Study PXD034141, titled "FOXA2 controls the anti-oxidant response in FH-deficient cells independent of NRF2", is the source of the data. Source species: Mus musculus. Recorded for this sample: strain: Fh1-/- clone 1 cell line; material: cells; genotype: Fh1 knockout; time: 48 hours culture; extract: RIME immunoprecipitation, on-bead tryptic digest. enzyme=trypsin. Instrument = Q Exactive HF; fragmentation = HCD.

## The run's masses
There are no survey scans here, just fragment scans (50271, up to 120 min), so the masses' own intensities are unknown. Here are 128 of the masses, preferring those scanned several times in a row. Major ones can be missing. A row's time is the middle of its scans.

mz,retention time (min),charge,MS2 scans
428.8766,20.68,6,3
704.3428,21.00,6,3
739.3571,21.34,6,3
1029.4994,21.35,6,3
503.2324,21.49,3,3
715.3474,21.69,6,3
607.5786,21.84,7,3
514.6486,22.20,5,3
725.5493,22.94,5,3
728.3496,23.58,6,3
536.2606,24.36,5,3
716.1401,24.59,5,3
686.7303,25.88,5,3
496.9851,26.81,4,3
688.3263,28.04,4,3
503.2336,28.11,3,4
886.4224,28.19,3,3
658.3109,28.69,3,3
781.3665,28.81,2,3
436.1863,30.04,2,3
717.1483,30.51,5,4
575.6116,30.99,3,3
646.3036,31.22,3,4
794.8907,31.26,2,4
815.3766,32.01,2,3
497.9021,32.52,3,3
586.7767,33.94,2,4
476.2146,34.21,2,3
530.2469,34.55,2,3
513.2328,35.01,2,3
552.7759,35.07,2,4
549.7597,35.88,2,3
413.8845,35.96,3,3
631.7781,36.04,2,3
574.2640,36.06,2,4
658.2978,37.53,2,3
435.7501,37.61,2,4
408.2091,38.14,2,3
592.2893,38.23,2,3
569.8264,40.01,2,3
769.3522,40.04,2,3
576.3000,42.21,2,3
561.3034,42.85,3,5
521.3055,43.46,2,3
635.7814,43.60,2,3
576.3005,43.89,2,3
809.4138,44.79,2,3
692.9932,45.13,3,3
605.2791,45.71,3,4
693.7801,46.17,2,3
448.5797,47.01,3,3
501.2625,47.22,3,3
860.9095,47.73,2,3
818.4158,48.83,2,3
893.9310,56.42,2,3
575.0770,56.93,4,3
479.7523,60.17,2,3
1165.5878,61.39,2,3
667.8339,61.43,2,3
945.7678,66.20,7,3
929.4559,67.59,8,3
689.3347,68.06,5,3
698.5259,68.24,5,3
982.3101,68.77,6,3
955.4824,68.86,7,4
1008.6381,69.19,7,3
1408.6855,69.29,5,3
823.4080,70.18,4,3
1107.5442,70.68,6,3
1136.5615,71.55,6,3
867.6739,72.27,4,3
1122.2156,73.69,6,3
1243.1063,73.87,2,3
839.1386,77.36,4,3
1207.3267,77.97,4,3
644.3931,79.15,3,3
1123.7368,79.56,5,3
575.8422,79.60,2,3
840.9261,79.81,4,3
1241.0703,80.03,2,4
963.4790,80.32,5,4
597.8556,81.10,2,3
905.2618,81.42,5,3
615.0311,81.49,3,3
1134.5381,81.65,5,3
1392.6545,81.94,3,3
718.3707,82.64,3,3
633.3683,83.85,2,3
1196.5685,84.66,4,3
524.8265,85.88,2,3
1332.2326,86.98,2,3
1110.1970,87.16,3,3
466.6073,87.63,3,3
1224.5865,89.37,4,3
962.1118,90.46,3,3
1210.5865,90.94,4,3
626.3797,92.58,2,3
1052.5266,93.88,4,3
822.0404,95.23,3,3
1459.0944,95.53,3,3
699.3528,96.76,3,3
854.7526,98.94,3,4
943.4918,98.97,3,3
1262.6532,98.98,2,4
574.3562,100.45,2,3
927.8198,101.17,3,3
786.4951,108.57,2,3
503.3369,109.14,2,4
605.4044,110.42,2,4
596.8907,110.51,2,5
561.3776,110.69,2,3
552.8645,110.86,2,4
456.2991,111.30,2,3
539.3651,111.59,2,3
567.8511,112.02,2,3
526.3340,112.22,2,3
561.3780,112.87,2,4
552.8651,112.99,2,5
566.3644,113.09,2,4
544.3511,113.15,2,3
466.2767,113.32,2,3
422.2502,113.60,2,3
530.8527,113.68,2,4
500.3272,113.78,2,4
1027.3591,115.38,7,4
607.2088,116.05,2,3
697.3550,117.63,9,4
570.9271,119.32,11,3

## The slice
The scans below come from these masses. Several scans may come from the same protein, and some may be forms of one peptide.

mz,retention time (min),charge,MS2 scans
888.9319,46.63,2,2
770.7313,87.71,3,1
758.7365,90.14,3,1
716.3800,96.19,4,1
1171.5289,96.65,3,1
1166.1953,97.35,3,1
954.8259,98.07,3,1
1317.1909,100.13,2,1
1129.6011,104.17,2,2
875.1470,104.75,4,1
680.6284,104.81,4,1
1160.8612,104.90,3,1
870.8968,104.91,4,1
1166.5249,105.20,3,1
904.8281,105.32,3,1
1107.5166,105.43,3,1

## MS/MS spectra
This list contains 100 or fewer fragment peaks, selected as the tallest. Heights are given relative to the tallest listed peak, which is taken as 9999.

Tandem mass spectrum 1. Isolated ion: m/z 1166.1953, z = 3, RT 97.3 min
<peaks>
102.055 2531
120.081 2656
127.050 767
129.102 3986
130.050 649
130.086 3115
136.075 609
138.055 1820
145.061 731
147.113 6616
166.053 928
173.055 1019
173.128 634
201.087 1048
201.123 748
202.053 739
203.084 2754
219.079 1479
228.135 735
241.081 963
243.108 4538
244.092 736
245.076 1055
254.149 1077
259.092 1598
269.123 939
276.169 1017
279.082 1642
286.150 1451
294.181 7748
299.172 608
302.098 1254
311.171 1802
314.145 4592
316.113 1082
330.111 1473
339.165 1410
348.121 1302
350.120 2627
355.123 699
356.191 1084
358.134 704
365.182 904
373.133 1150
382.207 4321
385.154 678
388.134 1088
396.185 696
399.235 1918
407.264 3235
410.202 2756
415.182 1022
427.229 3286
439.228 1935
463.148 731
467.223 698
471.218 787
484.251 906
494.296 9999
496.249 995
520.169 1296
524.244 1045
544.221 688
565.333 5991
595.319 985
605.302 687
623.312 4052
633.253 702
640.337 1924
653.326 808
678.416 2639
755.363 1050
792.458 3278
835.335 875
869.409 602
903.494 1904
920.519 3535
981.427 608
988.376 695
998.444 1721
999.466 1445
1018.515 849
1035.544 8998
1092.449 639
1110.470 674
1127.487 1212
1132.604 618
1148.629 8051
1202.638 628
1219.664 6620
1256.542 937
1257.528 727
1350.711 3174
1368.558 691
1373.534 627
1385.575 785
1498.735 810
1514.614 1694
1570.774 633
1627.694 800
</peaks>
Possible identities:
  AGNALGGVDNEEEEELGDEAM(+15.99)MALDQNLASLFK [very likely, 95%]
Peak annotations: 494.296 = y4, 1035.544 = y9, 1148.629 = y10, 294.181 = y2, 1219.664 = y11, 147.113 = y1, 565.333 = y5, 314.145 = b4, 243.108 = b3, 623.312 = b8-NH3, 129.102 = y1-H2O, 920.519 = y8, 427.229 = b5, 792.458 = y7, 407.264 = y3, 1350.711 = y12, 130.086 = y1-NH3, 410.202 = b5-NH3, 203.084 = int MA, 120.081 = imm(F), 678.416 = y6, 350.120 = int AM(+15.99)M, 102.055 = imm(E), 640.337 = b8, 399.235 = a5, 903.494 = y8-NH3, 998.444 = b11, 1514.614 = b15, 279.082 = int M(+15.99)M, 259.092 = int EE, 219.079 = int AM(+15.99), 330.111 = int EAM(+15.99)-H2O, 286.150 = a4, 348.121 = int EAM(+15.99), 302.098 = int GDE, 1127.487 = b12, 373.133 = int NEE, 388.134 = int EEE, 356.191 = int QNL, 316.113 = int DEA, 245.076 = int DE, 755.363 = b9, 201.087 = int EA, 524.244 = b7-NH3, 415.182 = int ELGD, 173.055 = int GD, 276.169 = y2-H2O, 241.081 = int EE-H2O, 1256.542 = b13, 484.251 = b6, 1018.515 = y9-NH3, 1627.694 = b16, 471.218 = int LDQN, 1385.575 = b14, 201.123 = int SL, 244.092 = int NE, 228.135 = int NL, 145.061 = int GD-CO, 463.148 = int DEAM(+15.99), 358.134 = int DQN, 355.123 = int NEE-H2O, 467.223 = b6-NH3, 1368.558 = b14-NH3, 1110.470 = b12-NH3, 173.128 = int SL-CO, 1202.638 = y11-NH3, 299.172 = int NAL, 981.427 = b11-NH3, 869.409 = b10

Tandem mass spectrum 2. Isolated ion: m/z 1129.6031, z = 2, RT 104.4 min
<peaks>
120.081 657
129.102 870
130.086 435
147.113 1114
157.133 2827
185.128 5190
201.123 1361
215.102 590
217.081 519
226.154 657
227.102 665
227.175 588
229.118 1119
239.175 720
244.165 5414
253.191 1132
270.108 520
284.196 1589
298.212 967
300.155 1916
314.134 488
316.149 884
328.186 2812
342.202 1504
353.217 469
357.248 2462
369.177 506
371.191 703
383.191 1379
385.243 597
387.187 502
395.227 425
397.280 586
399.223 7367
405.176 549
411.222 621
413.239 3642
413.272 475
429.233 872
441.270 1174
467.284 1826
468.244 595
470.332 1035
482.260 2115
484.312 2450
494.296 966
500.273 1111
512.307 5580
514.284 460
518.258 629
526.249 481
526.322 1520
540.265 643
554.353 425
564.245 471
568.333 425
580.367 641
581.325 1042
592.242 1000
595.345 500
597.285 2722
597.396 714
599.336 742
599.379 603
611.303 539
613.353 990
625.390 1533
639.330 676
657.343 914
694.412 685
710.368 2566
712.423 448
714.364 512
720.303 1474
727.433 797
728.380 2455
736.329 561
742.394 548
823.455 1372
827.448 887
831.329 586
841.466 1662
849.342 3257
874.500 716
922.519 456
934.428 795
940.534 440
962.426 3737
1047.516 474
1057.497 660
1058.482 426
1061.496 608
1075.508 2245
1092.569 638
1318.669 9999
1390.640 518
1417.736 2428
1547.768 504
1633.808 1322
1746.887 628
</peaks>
Possible identities:
  ALVDILSEVPESMFQEILPK [near certain, 99%]
Peak annotations: 1318.669 = y11, 399.223 = b4, 512.307 = b5, 244.165 = y2, 185.128 = b2, 157.133 = a2, 328.186 = int LVD, 357.248 = y3, 484.312 = a5, 1417.736 = y12, 841.466 = b8, 284.196 = b3, 625.390 = b6, 342.202 = int DIL, 720.303 = int PESMFQ, 823.455 = b8-H2O, 201.123 = int LS, 1633.808 = y14, 441.270 = int LVDI, 229.118 = int DI, 147.113 = y1, 470.332 = y4, 592.242 = int PESMF, 494.296 = b5-H2O, 316.149 = int SEV, 429.233 = int DILS, 129.102 = y1-H2O, 727.433 = y6, 874.500 = y7, 597.396 = a6, 371.191 = int QEI, 694.412 = b7-H2O, 227.102 = int PE, 226.154 = y2-H2O, 120.081 = imm(F), 1092.569 = y9, 518.258 = int FQEI, 1746.887 = y15, 599.379 = y5, 215.102 = int VD, 227.175 = int IL, 405.176 = int FQE, 217.081 = int SE, 314.134 = int PES, 922.519 = b9-H2O, 712.423 = b7, 940.534 = b9, 130.086 = y1-NH3

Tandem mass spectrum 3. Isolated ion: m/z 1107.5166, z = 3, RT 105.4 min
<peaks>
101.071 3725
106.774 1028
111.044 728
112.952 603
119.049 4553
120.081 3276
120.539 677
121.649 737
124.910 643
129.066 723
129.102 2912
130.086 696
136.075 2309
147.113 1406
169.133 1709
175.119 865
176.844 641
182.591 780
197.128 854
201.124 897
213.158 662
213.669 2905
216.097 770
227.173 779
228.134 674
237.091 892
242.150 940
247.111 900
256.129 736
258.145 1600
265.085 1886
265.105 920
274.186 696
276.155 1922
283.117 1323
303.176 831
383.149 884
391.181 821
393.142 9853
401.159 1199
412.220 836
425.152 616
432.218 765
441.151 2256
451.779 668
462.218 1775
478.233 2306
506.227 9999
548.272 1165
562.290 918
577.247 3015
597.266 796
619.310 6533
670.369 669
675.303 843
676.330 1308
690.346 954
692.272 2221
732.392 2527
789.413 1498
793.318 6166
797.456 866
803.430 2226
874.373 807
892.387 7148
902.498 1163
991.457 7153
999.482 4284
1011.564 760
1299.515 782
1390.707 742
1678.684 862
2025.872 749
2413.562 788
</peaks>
Possible identities:
  C(+47.98)LQLILAVLSPVTNEDEDDNVVVTDDADEK [very likely, 85%]
Peak annotations: 506.227 = b4, 393.142 = b3, 991.457 = y9, 892.387 = y8, 619.310 = b5, 793.318 = y7, 101.071 = imm(Q), 577.247 = y5, 129.102 = y1-H2O, 732.392 = b6, 478.233 = a4, 803.430 = b7, 692.272 = y6, 276.155 = y2, 265.085 = b2, 462.218 = y4, 169.133 = int PV-CO, 258.145 = y2-H2O, 147.113 = y1, 902.498 = b8, 242.150 = int LQ, 201.124 = int LS, 237.091 = a2, 1678.684 = y15, 197.128 = int PV, 412.220 = int PVTN, 391.181 = y3, 874.373 = y8-H2O, 227.173 = int LI, 216.097 = int TN, 130.086 = y1-NH3, 213.158 = int VL

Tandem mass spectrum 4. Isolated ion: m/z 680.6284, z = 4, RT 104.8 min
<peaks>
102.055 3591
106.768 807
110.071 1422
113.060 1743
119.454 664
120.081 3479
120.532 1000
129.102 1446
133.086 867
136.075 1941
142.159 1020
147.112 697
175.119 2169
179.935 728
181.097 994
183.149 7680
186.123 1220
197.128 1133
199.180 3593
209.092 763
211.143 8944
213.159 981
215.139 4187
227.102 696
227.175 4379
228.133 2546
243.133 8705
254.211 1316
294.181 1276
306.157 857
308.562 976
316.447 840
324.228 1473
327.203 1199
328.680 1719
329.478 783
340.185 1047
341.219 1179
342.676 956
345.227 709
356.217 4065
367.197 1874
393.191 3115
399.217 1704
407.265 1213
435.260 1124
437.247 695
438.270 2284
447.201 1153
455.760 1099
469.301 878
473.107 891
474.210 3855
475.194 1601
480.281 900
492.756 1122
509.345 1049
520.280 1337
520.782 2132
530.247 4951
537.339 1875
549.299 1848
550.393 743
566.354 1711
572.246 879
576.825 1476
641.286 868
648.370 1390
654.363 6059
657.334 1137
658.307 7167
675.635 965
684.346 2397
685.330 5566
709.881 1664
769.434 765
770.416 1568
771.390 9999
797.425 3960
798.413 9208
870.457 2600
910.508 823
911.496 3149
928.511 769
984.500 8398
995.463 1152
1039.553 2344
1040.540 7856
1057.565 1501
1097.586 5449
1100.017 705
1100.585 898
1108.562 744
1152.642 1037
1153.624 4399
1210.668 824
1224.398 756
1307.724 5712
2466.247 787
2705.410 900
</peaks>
Possible identities:
  QPEHPLILELLEPLLNVIQHSMR [near certain, 99%]
Peak annotations: 771.390 = y6, 798.413 = b7-NH3, 211.143 = int PL, 243.133 = int LE, 984.500 = y8, 1040.540 = b9-NH3, 183.149 = int PL-CO, 658.307 = y5, 654.363 = y11++, 1307.724 = y11, 685.330 = b6-NH3, 1097.586 = y9, 530.247 = y4, 1153.624 = b10-NH3, 227.175 = int LI, 215.139 = int LE-CO, 356.217 = int ILE, 797.425 = b7-H2O, 474.210 = b4-H2O, 199.180 = int LI-CO, 102.055 = imm(E), 911.496 = b8-NH3, 393.191 = y3, 870.457 = y7, 228.133 = int LN, 684.346 = b6-H2O, 1039.553 = b9-H2O, 438.270 = int PLLN, 175.119 = y1, 537.339 = int PLLNV, 549.299 = y9++, 566.354 = int PLILE, 399.217 = b7-H2O++, 709.881 = y12-H2O++, 475.194 = b4-NH3, 1057.565 = b9, 576.825 = b10-H2O++, 324.228 = int PLI, 110.071 = imm(H), 520.280 = b9-H2O++, 327.203 = int LNV, 341.219 = int LLN, 492.756 = y8++, 455.760 = b8-H2O++, 340.185 = int LEP, 1152.642 = b10-H2O, 213.159 = int VI, 342.676 = b6-H2O++, 572.246 = b5-NH3, 469.301 = int LILE, 641.286 = y5-NH3, 306.157 = y2, 1210.668 = y10, 910.508 = b8-H2O, 928.511 = b8, 209.092 = b2-NH3, 227.102 = int PE

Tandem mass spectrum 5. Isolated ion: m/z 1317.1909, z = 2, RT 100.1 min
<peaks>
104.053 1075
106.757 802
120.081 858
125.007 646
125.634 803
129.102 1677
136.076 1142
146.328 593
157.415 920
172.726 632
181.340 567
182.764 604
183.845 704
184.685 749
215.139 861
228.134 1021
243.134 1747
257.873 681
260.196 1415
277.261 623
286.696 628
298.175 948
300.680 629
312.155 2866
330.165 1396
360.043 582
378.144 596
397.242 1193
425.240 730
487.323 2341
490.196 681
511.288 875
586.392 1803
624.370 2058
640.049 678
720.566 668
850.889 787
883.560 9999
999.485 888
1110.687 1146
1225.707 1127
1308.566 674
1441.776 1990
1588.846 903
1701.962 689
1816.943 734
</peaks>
Possible identities:
  LESLMGSVDLFSEDNIPSLVNILK [near certain, 99%]
Peak annotations: 883.560 = y8, 312.155 = b3-H2O, 487.323 = y4, 624.370 = int PSLVNI, 1441.776 = y13, 586.392 = y5, 243.134 = b2, 129.102 = y1-H2O, 260.196 = y2, 330.165 = b3, 397.242 = int PSLV, 1110.687 = y10, 1225.707 = y11, 104.053 = imm(M), 228.134 = int NI, 298.175 = int IPS, 1588.846 = y14, 511.288 = int PSLVN, 215.139 = a2, 120.081 = imm(F), 425.240 = b4-H2O

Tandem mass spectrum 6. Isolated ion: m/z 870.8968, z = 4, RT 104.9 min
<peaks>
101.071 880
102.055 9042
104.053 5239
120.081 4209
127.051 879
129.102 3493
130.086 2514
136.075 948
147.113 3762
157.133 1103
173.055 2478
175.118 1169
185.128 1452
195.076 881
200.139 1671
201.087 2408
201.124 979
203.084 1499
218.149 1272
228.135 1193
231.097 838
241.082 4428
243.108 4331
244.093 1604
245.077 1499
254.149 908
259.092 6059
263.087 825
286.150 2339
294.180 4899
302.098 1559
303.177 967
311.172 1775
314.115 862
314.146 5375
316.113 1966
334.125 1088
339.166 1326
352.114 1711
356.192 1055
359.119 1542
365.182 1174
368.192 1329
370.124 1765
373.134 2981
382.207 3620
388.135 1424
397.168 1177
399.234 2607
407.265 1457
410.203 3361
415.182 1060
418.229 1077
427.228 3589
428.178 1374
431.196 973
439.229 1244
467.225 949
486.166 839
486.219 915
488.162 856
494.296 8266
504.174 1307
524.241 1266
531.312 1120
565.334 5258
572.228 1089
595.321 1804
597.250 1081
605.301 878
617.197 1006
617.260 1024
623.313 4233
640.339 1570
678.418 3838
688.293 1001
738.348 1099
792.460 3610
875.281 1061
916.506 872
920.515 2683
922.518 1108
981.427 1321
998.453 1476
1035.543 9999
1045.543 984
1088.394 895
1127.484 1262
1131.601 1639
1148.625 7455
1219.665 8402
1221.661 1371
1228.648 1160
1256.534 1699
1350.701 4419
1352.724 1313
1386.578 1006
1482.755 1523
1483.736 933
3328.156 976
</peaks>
Against scan 1, the neutral mass is about 16.01 Da lighter. Shared peaks include that scan's y5, y6, y7, y8, y9, y10, y11 and y12.
Possible identities:
  AGNALGGVDNEEEEELGDEAMMALDQNLASLFK [near certain, 99%]
Peak annotations: 1035.543 = y9, 102.055 = imm(E), 1219.665 = y11, 494.296 = y4, 1148.625 = y10, 259.092 = int EE, 314.146 = b4, 565.334 = y5, 104.053 = imm(M), 294.180 = y2, 241.082 = int EE-H2O, 1350.701 = y12, 243.108 = b3, 623.313 = b8-NH3, 120.081 = imm(F), 678.418 = y6, 147.113 = y1, 792.460 = y7, 427.228 = b5, 129.102 = y1-H2O, 410.203 = b5-NH3, 373.134 = int NEE, 920.515 = y8, 399.234 = a5, 130.086 = y1-NH3, 173.055 = int GD, 201.087 = int EA, 286.150 = a4, 316.113 = int DEA, 370.124 = int EEE-H2O, 1256.534 = b13, 200.139 = int NL-CO, 1131.601 = y10-NH3, 244.093 = int NE, 640.339 = b8, 302.098 = int GDE, 359.119 = int DNE, 203.084 = int AM, 245.077 = int DE, 998.453 = b11, 407.265 = y3, 185.128 = int AL, 388.135 = int EEE, 981.427 = b11-NH3, 524.241 = b7-NH3, 1127.484 = b12, 228.135 = int NL, 157.133 = int AL-CO, 738.348 = b9-NH3, 334.125 = int AMM, 415.182 = int ELGD, 356.192 = int QNL, 201.124 = int SL, 431.196 = int MALD, 467.225 = b6-NH3, 101.071 = a2, 488.162 = int DNEE, 231.097 = int EE-CO, 263.087 = int MM

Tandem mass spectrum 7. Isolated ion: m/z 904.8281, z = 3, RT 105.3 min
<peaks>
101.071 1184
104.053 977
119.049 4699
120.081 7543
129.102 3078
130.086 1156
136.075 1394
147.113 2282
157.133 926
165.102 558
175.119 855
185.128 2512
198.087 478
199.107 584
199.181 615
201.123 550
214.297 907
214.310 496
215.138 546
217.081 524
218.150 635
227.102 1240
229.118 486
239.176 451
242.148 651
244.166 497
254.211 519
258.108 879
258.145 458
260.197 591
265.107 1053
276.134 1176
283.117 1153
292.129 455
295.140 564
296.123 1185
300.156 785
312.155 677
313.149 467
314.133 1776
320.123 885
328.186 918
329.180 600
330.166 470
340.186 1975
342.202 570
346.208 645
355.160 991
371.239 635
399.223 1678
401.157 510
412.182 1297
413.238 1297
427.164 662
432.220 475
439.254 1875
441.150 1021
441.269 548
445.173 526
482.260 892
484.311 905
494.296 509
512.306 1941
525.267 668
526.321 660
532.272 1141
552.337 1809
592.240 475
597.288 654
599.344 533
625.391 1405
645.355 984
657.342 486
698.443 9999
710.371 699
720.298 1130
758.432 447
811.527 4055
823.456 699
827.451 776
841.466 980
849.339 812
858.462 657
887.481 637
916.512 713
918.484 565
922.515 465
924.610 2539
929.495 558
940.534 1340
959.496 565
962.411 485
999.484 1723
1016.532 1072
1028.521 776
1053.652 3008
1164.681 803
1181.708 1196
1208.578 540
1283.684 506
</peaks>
Against scan 2, the neutral mass is about 454.27 Da heavier. Shared peaks include scan 2's b2, b4, b5, b6, b8, b9 and y1. Shifted by that mass: scan 2's y2 to 698.443 (y5 here), y3 to 811.527 (y6 here), y4 to 924.610 (y7 here), y5 to 1053.652 (y8 here), y6 to 1181.708 (y9 here).
Possible identities:
  ALVDILSEVPESMFQEILPK(+114.03)VLK [very likely, 90%]
Peak annotations: 698.443 = y5, 120.081 = imm(F), 811.527 = y6, 129.102 = y1-H2O, 1053.652 = y8, 924.610 = y7, 185.128 = b2, 147.113 = y1, 340.186 = int PK(+114.03), 512.306 = b5, 439.254 = int PK(+114.03)V, 552.337 = int LPK(+114.03)V, 314.133 = int PES, 399.223 = b4, 625.391 = b6, 940.534 = b9, 227.102 = int PE, 1181.708 = y9, 296.123 = int PES-H2O, 101.071 = imm(Q), 276.134 = int FQ, 130.086 = y1-NH3, 720.298 = int PESMFQ, 841.466 = b8, 104.053 = imm(M), 157.133 = a2, 328.186 = int LVD, 484.311 = a5, 258.108 = int QE, 1164.681 = y9-NH3, 823.456 = b8-H2O, 312.155 = int LSE-H2O, 260.197 = y2, 199.107 = int PE-CO, 342.202 = int K(+114.03)V, 201.123 = int LS, 441.269 = int LVDI, 445.173 = int PESM, 217.081 = int SE, 494.296 = b5-H2O, 1283.684 = b22++, 229.118 = int DI, 592.240 = int PESMF, 330.166 = int LSE, 922.515 = b9-H2O

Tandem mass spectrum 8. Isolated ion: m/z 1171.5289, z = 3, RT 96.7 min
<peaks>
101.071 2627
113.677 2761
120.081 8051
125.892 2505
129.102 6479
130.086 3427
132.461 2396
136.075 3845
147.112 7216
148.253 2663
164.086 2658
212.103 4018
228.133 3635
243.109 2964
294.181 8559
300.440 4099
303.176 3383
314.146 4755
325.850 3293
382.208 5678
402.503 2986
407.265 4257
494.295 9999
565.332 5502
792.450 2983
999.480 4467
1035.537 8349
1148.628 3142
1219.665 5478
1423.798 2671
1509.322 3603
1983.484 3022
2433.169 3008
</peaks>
Relative to scan 1, the neutral mass is about 16.00 Da heavier. Recurring here: that scan's y1, y2, y3, y4, y5, y9, y10 and y11.
Possible identities:
  AGNALGGVDNEEEEELGDEAM(+15.99)M(+15.99)ALDQNLASLFK [very likely, 90%]
Peak annotations: 494.295 = y4, 294.181 = y2, 1035.537 = y9, 120.081 = imm(F), 147.112 = y1, 129.102 = y1-H2O, 565.332 = y5, 1219.665 = y11, 314.146 = b4, 407.265 = y3, 228.133 = int NL, 130.086 = y1-NH3, 1148.628 = y10, 243.109 = b3, 101.071 = a2

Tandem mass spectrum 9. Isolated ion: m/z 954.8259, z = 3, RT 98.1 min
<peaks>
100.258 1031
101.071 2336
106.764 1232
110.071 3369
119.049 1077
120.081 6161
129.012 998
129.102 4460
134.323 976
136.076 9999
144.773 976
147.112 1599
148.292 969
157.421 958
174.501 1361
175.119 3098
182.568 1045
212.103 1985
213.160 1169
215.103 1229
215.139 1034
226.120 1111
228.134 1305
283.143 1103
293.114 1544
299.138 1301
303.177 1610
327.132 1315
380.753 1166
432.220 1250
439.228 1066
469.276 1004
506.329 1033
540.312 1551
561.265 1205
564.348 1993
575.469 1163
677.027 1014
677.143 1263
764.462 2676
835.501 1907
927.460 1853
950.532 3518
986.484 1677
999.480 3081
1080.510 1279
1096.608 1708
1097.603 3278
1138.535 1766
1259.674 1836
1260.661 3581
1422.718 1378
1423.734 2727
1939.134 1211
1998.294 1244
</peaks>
Possible identities:
  LVQQAGSQADASVALYYFN(+0.98)ASLYLLR [very likely, 90%]
Peak annotations: 136.076 = imm(Y), 120.081 = imm(F), 1260.661 = y10, 950.532 = y8, 1097.603 = y9, 175.119 = y1, 1423.734 = y11, 764.462 = y6, 101.071 = imm(Q), 564.348 = y4, 835.501 = y7, 1138.535 = b12-H2O, 540.312 = b5, 1422.718 = b15-NH3, 327.132 = int YY, 228.134 = int VQ, 299.138 = int YY-CO, 213.160 = b2, 469.276 = b4

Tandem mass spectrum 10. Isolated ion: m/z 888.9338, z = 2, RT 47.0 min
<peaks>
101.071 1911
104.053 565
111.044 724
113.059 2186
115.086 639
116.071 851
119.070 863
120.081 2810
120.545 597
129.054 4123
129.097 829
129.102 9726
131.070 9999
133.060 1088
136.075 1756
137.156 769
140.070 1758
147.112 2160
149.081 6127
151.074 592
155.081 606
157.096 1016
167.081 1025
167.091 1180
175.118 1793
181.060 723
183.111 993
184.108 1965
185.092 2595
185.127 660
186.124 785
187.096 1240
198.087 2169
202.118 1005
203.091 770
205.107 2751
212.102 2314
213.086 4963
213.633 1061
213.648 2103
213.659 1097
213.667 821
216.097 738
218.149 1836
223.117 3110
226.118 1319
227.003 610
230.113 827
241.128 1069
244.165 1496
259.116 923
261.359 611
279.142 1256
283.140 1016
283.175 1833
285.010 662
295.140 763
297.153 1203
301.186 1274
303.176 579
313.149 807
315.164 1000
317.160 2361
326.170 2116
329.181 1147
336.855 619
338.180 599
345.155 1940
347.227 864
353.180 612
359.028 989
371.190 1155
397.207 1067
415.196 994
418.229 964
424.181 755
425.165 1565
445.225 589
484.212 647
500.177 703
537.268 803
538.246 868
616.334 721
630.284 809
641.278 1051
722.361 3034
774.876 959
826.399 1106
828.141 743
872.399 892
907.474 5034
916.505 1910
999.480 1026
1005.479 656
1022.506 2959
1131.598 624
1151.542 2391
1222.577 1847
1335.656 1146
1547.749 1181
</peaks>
Possible identities:
  QTPDLAEN(+0.98)GKPWTYR [near certain, 99%]
Peak annotations: 907.474 = y7, 213.086 = b2-NH3, 722.361 = y5, 1022.506 = y8, 1151.542 = y9, 212.102 = b2-H2O, 326.170 = int PDL, 101.071 = a1, 1222.577 = y10, 283.175 = int GKP, 175.118 = y1, 136.075 = imm(Y), 425.165 = b4-NH3, 1547.749 = y13, 1335.656 = y11, 397.207 = int PDLA, 641.278 = int PDLAEN(+0.98), 202.118 = a2, 538.246 = b5-NH3, 230.113 = b2, 537.268 = b5-H2O, 424.181 = b4-H2O, 1005.479 = y8-NH3, 338.180 = y2

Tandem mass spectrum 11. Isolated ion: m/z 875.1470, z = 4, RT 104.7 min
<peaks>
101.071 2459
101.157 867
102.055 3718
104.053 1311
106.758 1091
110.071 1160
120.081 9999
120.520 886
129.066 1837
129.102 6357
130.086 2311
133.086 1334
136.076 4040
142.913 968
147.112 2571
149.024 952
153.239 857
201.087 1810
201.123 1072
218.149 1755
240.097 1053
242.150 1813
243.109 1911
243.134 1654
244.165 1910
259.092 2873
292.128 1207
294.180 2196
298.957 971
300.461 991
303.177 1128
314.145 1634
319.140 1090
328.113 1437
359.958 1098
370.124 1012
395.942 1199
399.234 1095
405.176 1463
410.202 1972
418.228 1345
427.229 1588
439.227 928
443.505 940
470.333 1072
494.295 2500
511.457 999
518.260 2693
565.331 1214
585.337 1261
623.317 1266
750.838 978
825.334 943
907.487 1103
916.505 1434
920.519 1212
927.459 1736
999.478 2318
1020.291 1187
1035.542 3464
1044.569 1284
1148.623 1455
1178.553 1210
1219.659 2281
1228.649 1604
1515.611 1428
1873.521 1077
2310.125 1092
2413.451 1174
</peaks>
Possible identities:
  AGNALGGVDNEEEEELGDEAMM(+15.99)ALDQNLASLFK at M+1 [toss-up, 40%]
  AGNALGGVDNEEEEELGDEAM(+15.99)MALDQNLASLFK at M+1 [long shot, 35%]
  AGNALGGVDN(+0.98)EEEEELGDEAM(+15.99)MALDQNLASLFK [long shot, 15%]
Peak annotations for the leading candidate: 120.081 = imm(F), 129.102 = y1-H2O, 102.055 = imm(E), 1035.542 = y9, 147.112 = y1, 494.295 = y4, 101.071 = a2, 130.086 = y1-NH3, 1219.659 = y11, 294.180 = y2, 410.202 = b5-NH3, 243.109 = b3, 129.066 = b2, 242.150 = int ALG, 314.145 = b4, 427.229 = b5, 1148.623 = y10, 104.053 = imm(M), 623.317 = b8-NH3, 565.331 = y5, 920.519 = y8, 399.234 = a5

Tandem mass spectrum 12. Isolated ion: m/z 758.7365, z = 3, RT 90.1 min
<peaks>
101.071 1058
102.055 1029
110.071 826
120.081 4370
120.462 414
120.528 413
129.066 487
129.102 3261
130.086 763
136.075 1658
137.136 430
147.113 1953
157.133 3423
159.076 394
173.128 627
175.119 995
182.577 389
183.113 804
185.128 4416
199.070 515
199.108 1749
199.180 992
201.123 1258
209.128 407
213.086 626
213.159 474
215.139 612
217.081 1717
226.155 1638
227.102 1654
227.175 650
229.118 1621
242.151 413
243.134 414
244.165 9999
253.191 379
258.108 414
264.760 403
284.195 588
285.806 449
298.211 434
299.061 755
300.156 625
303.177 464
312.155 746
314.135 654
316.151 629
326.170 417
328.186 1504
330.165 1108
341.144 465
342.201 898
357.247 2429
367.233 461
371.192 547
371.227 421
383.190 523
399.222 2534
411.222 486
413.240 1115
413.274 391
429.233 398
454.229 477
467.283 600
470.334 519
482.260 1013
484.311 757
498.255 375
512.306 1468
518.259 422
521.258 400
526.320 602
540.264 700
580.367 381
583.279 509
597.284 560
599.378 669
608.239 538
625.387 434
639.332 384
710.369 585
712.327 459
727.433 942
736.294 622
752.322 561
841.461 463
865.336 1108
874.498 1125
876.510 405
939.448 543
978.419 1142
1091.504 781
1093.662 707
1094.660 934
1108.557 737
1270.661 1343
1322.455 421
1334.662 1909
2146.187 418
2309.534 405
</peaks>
Against scan 2, this peptide measures about 16.00 Da heavier. Shared peaks include scan 2's b8, y1, y2, y3, y4, y5, y6 and y7. Moved by the same mass: scan 2's y9 to 1108.557, y11 to 1334.662.
Possible identities:
  ALVDILSEVPESM(+15.99)FQEILPK [near certain, 99%]
Peak annotations: 244.165 = y2, 185.128 = b2, 120.081 = imm(F), 157.133 = a2, 129.102 = y1-H2O, 399.222 = b4, 357.247 = y3, 147.113 = y1, 1334.662 = y11, 226.155 = y2-H2O, 328.186 = int LVD, 512.306 = b5, 1270.661 = y11-CH4SO, 874.498 = y7, 330.165 = int LSE, 101.071 = imm(Q), 102.055 = imm(E), 727.433 = y6, 342.201 = int DIL, 130.086 = y1-NH3, 484.311 = a5, 312.155 = int LSE-H2O, 1108.557 = y9, 599.378 = y5, 314.135 = int PES, 316.151 = int SEV, 736.294 = int PESM(+15.99)FQ, 284.195 = b3, 371.192 = int QEI, 608.239 = int PESM(+15.99)F, 470.334 = y4, 841.461 = b8, 625.387 = b6, 518.259 = int FQEI, 371.227 = a4, 326.170 = int EVP, 429.233 = int DILS

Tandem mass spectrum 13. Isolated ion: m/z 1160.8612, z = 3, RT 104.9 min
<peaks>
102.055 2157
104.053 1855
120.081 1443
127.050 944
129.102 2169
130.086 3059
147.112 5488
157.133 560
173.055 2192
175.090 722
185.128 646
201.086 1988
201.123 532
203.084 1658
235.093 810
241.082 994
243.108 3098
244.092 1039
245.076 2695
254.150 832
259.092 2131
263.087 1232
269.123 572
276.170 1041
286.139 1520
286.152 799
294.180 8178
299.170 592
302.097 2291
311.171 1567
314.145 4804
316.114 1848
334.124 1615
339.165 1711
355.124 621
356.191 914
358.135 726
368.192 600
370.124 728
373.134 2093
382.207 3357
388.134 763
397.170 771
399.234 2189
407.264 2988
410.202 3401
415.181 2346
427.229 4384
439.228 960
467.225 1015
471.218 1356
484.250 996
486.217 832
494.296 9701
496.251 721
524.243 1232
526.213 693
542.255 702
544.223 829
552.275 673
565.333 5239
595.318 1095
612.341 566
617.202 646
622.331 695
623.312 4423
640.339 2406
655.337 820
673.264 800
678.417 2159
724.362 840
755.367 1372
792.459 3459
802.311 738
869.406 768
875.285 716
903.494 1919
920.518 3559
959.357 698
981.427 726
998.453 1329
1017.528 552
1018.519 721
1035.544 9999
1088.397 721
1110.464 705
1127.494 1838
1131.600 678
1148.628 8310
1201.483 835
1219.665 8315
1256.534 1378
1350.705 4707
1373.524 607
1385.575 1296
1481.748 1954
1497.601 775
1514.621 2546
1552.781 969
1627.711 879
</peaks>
The same neutral mass as scan 6, in a different charge state and at about the same time. Shared peaks include scan 6's y5, y6, y7, y8, y9, y10, y11 and y12.
Possible identities:
  AGNALGGVDNEEEEELGDEAMMALDQNLASLFK [near certain, 99%]
Peak annotations: 1035.544 = y9, 494.296 = y4, 1219.665 = y11, 1148.628 = y10, 294.180 = y2, 147.112 = y1, 565.333 = y5, 314.145 = b4, 1350.705 = y12, 623.312 = b8-NH3, 427.229 = b5, 920.518 = y8, 792.459 = y7, 410.202 = b5-NH3, 243.108 = b3, 130.086 = y1-NH3, 407.264 = y3, 245.076 = int DE, 1514.621 = b15, 640.339 = b8, 415.181 = int ELGD, 302.097 = int GDE, 173.055 = int GD, 399.234 = a5, 129.102 = y1-H2O, 678.417 = y6, 102.055 = imm(E), 259.092 = int EE, 373.134 = int NEE, 201.086 = int EA, 1481.748 = y13, 903.494 = y8-NH3, 104.053 = imm(M), 316.114 = int DEA, 1127.494 = b12, 203.084 = int AM, 334.124 = int AMM, 286.139 = int LGD, 120.081 = imm(F), 1256.534 = b13, 755.367 = b9, 471.218 = int LDQN, 998.453 = b11, 1385.575 = b14, 263.087 = int MM, 524.243 = b7-NH3, 276.170 = y2-H2O, 244.092 = int NE, 467.225 = b6-NH3, 484.250 = b6, 241.082 = int EE-H2O, 1552.781 = y14, 356.191 = int QNL, 1627.711 = b16, 235.093 = int MM-CO, 286.152 = a4, 1497.601 = b15-NH3, 869.406 = b10, 388.134 = int EEE, 370.124 = int EEE-H2O, 358.135 = int DQN, 981.427 = b11-NH3, 175.090 = int AM-CO, 1018.519 = y9-NH3, 1110.464 = b12-NH3, 622.331 = b8-H2O, 1131.600 = y10-NH3, 185.128 = int AL, 355.124 = int NEE-H2O, 299.170 = int NAL, 612.341 = a8, 157.133 = int AL-CO, 1017.528 = y9-H2O, 201.123 = int SL

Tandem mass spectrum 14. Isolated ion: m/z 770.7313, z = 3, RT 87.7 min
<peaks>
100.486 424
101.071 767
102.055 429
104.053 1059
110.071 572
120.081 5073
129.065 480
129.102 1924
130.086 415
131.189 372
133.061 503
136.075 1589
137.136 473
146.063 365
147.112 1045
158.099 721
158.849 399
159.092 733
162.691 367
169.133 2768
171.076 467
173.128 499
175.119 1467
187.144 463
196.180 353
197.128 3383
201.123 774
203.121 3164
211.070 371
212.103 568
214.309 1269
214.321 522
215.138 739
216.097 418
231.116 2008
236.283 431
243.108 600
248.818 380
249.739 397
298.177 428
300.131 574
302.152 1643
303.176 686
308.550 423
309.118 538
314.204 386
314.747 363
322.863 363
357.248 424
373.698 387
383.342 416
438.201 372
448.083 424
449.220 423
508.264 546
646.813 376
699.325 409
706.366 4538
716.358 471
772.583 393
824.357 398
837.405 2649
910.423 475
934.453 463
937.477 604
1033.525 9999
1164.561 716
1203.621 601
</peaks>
Possible identities:
  MVAFTTITNQGLPVMPTFWR [near certain, 99%]
Peak annotations: 1033.525 = y8, 120.081 = imm(F), 706.366 = y5, 197.128 = int PV, 203.121 = a2, 169.133 = int PV-CO, 837.405 = y6, 231.116 = b2, 302.152 = b3, 175.119 = y1, 104.053 = imm(M), 101.071 = imm(Q), 215.138 = int TI, 159.092 = imm(W), 1164.561 = b11, 1203.621 = y10, 243.108 = int NQ, 300.131 = int NQG, 508.264 = y3, 187.144 = int TI-CO, 449.220 = b4, 216.097 = int TN

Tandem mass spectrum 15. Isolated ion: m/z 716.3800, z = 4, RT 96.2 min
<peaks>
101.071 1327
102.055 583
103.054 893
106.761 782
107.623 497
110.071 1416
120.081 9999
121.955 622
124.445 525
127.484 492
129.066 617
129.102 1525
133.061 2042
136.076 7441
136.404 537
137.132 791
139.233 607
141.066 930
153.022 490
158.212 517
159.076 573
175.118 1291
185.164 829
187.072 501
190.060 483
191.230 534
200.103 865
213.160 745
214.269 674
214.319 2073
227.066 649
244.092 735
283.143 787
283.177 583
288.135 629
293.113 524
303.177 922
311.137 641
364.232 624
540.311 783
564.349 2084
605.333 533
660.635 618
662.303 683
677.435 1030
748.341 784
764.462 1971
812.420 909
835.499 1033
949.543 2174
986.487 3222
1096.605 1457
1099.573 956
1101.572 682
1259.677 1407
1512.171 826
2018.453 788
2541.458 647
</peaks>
Possible identities:
  LVQQAGSQADASVALYYFNASLYLLR at M+1 [very likely, 90%]
Peak annotations: 120.081 = imm(F), 136.076 = imm(Y), 949.543 = y8, 564.349 = y4, 764.462 = y6, 1096.605 = y9, 1259.677 = y10, 101.071 = imm(Q), 175.118 = y1, 835.499 = y7, 677.435 = y5, 141.066 = int AS-H2O, 812.420 = b8, 200.103 = int QA, 185.164 = a2, 283.143 = int YF-CO, 540.311 = b5, 213.160 = b2, 311.137 = int YF, 129.066 = int AG, 159.076 = int AS, 187.072 = int AD

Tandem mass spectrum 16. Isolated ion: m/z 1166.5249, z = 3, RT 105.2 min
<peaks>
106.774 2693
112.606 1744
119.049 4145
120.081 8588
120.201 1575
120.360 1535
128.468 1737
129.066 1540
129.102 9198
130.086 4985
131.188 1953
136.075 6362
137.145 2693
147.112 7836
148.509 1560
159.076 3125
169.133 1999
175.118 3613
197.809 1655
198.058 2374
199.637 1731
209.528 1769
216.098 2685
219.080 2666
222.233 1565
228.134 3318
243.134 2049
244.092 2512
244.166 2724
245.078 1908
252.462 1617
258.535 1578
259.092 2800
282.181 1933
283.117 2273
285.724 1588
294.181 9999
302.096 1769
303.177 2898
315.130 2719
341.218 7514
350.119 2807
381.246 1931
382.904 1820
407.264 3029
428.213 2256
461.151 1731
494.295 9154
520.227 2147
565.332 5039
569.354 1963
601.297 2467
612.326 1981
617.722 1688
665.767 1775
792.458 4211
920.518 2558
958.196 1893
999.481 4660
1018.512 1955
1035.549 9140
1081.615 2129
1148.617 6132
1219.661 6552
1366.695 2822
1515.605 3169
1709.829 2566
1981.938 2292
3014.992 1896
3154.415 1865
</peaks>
Relative to scan 1, the neutral mass is about 0.99 Da heavier. Recurring here: that scan's y3, y4, y5, y7, y8, y9, y10 and y11. Moved by the same mass: that scan's b3 to 244.092, b4 to 315.130, b5 to 428.213, b15 to 1515.605.
Possible identities:
  AGN(+0.98)ALGGVDNEEEEELGDEAMM(+15.99)ALDQNLASLFK [very likely, 90%]
  AGN(+0.98)ALGGVDNEEEEELGDEAM(+15.99)MALDQNLASLFK [long shot, 5%]
The doubt is over which residue is modified.
Peak annotations for the leading candidate: 294.181 = y2, 129.102 = y1-H2O, 494.295 = y4, 1035.549 = y9, 120.081 = imm(F), 147.112 = y1, 1219.661 = y11, 1148.617 = y10, 565.332 = y5, 130.086 = y1-NH3, 792.458 = y7, 228.134 = int NL, 1515.605 = b15, 159.076 = int AS, 407.264 = y3, 1366.695 = y12, 350.119 = int AMM(+15.99), 259.092 = int EE, 315.130 = b4, 216.098 = a3, 219.080 = int M(+15.99)A, 920.518 = y8, 244.092 = b3, 428.213 = b5, 243.134 = int EL, 1018.512 = y9-NH3, 245.078 = int DE, 302.096 = int GDE, 129.066 = b2

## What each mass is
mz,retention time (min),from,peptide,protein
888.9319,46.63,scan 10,QTPDLAEN(+0.98)GKPWTYR,Mybbp1a
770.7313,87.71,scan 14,MVAFTTITNQGLPVMPTFWR,Mybbp1a
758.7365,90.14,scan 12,ALVDILSEVPESM(+15.99)FQEILPK,Mybbp1a
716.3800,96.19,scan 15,LVQQAGSQADASVALYYFNASLYLLR at M+1,Mybbp1a
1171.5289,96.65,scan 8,AGNALGGVDNEEEEELGDEAM(+15.99)M(+15.99)ALDQNLASLFK,Mybbp1a
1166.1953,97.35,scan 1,AGNALGGVDNEEEEELGDEAM(+15.99)MALDQNLASLFK,Mybbp1a
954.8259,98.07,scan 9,LVQQAGSQADASVALYYFN(+0.98)ASLYLLR,Mybbp1a
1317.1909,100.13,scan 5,LESLMGSVDLFSEDNIPSLVNILK,Mybbp1a
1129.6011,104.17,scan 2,ALVDILSEVPESMFQEILPK,Mybbp1a
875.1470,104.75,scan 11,AGNALGGVDNEEEEELGDEAMM(+15.99)ALDQNLASLFK at M+1 (modification uncertain),Mybbp1a
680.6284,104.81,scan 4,QPEHPLILELLEPLLNVIQHSMR,Mybbp1a
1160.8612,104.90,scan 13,AGNALGGVDNEEEEELGDEAMMALDQNLASLFK,Mybbp1a
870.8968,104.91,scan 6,AGNALGGVDNEEEEELGDEAMMALDQNLASLFK,Mybbp1a
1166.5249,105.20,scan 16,AGN(+0.98)ALGGVDNEEEEELGDEAMM(+15.99)ALDQNLASLFK (site uncertain),Mybbp1a
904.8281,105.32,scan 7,ALVDILSEVPESMFQEILPK(+114.03)VLK,Mybbp1a
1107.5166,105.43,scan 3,C(+47.98)LQLILAVLSPVTNEDEDDNVVVTDDADEK,Mybbp1a

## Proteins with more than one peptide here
- Scans 1, 2, 3, 4, 5, 6, 7, 8, 9, 10, 11, 12, 13, 14, 15 and 16: 9 peptides of Myb-binding protein 1A (Mybbp1a, Q7TPV4). These scans cover residues 178-200, 227-250, 372-391, 528-542, 683-712, 765-797, 838-860 and 907-932 of its 1344 residues.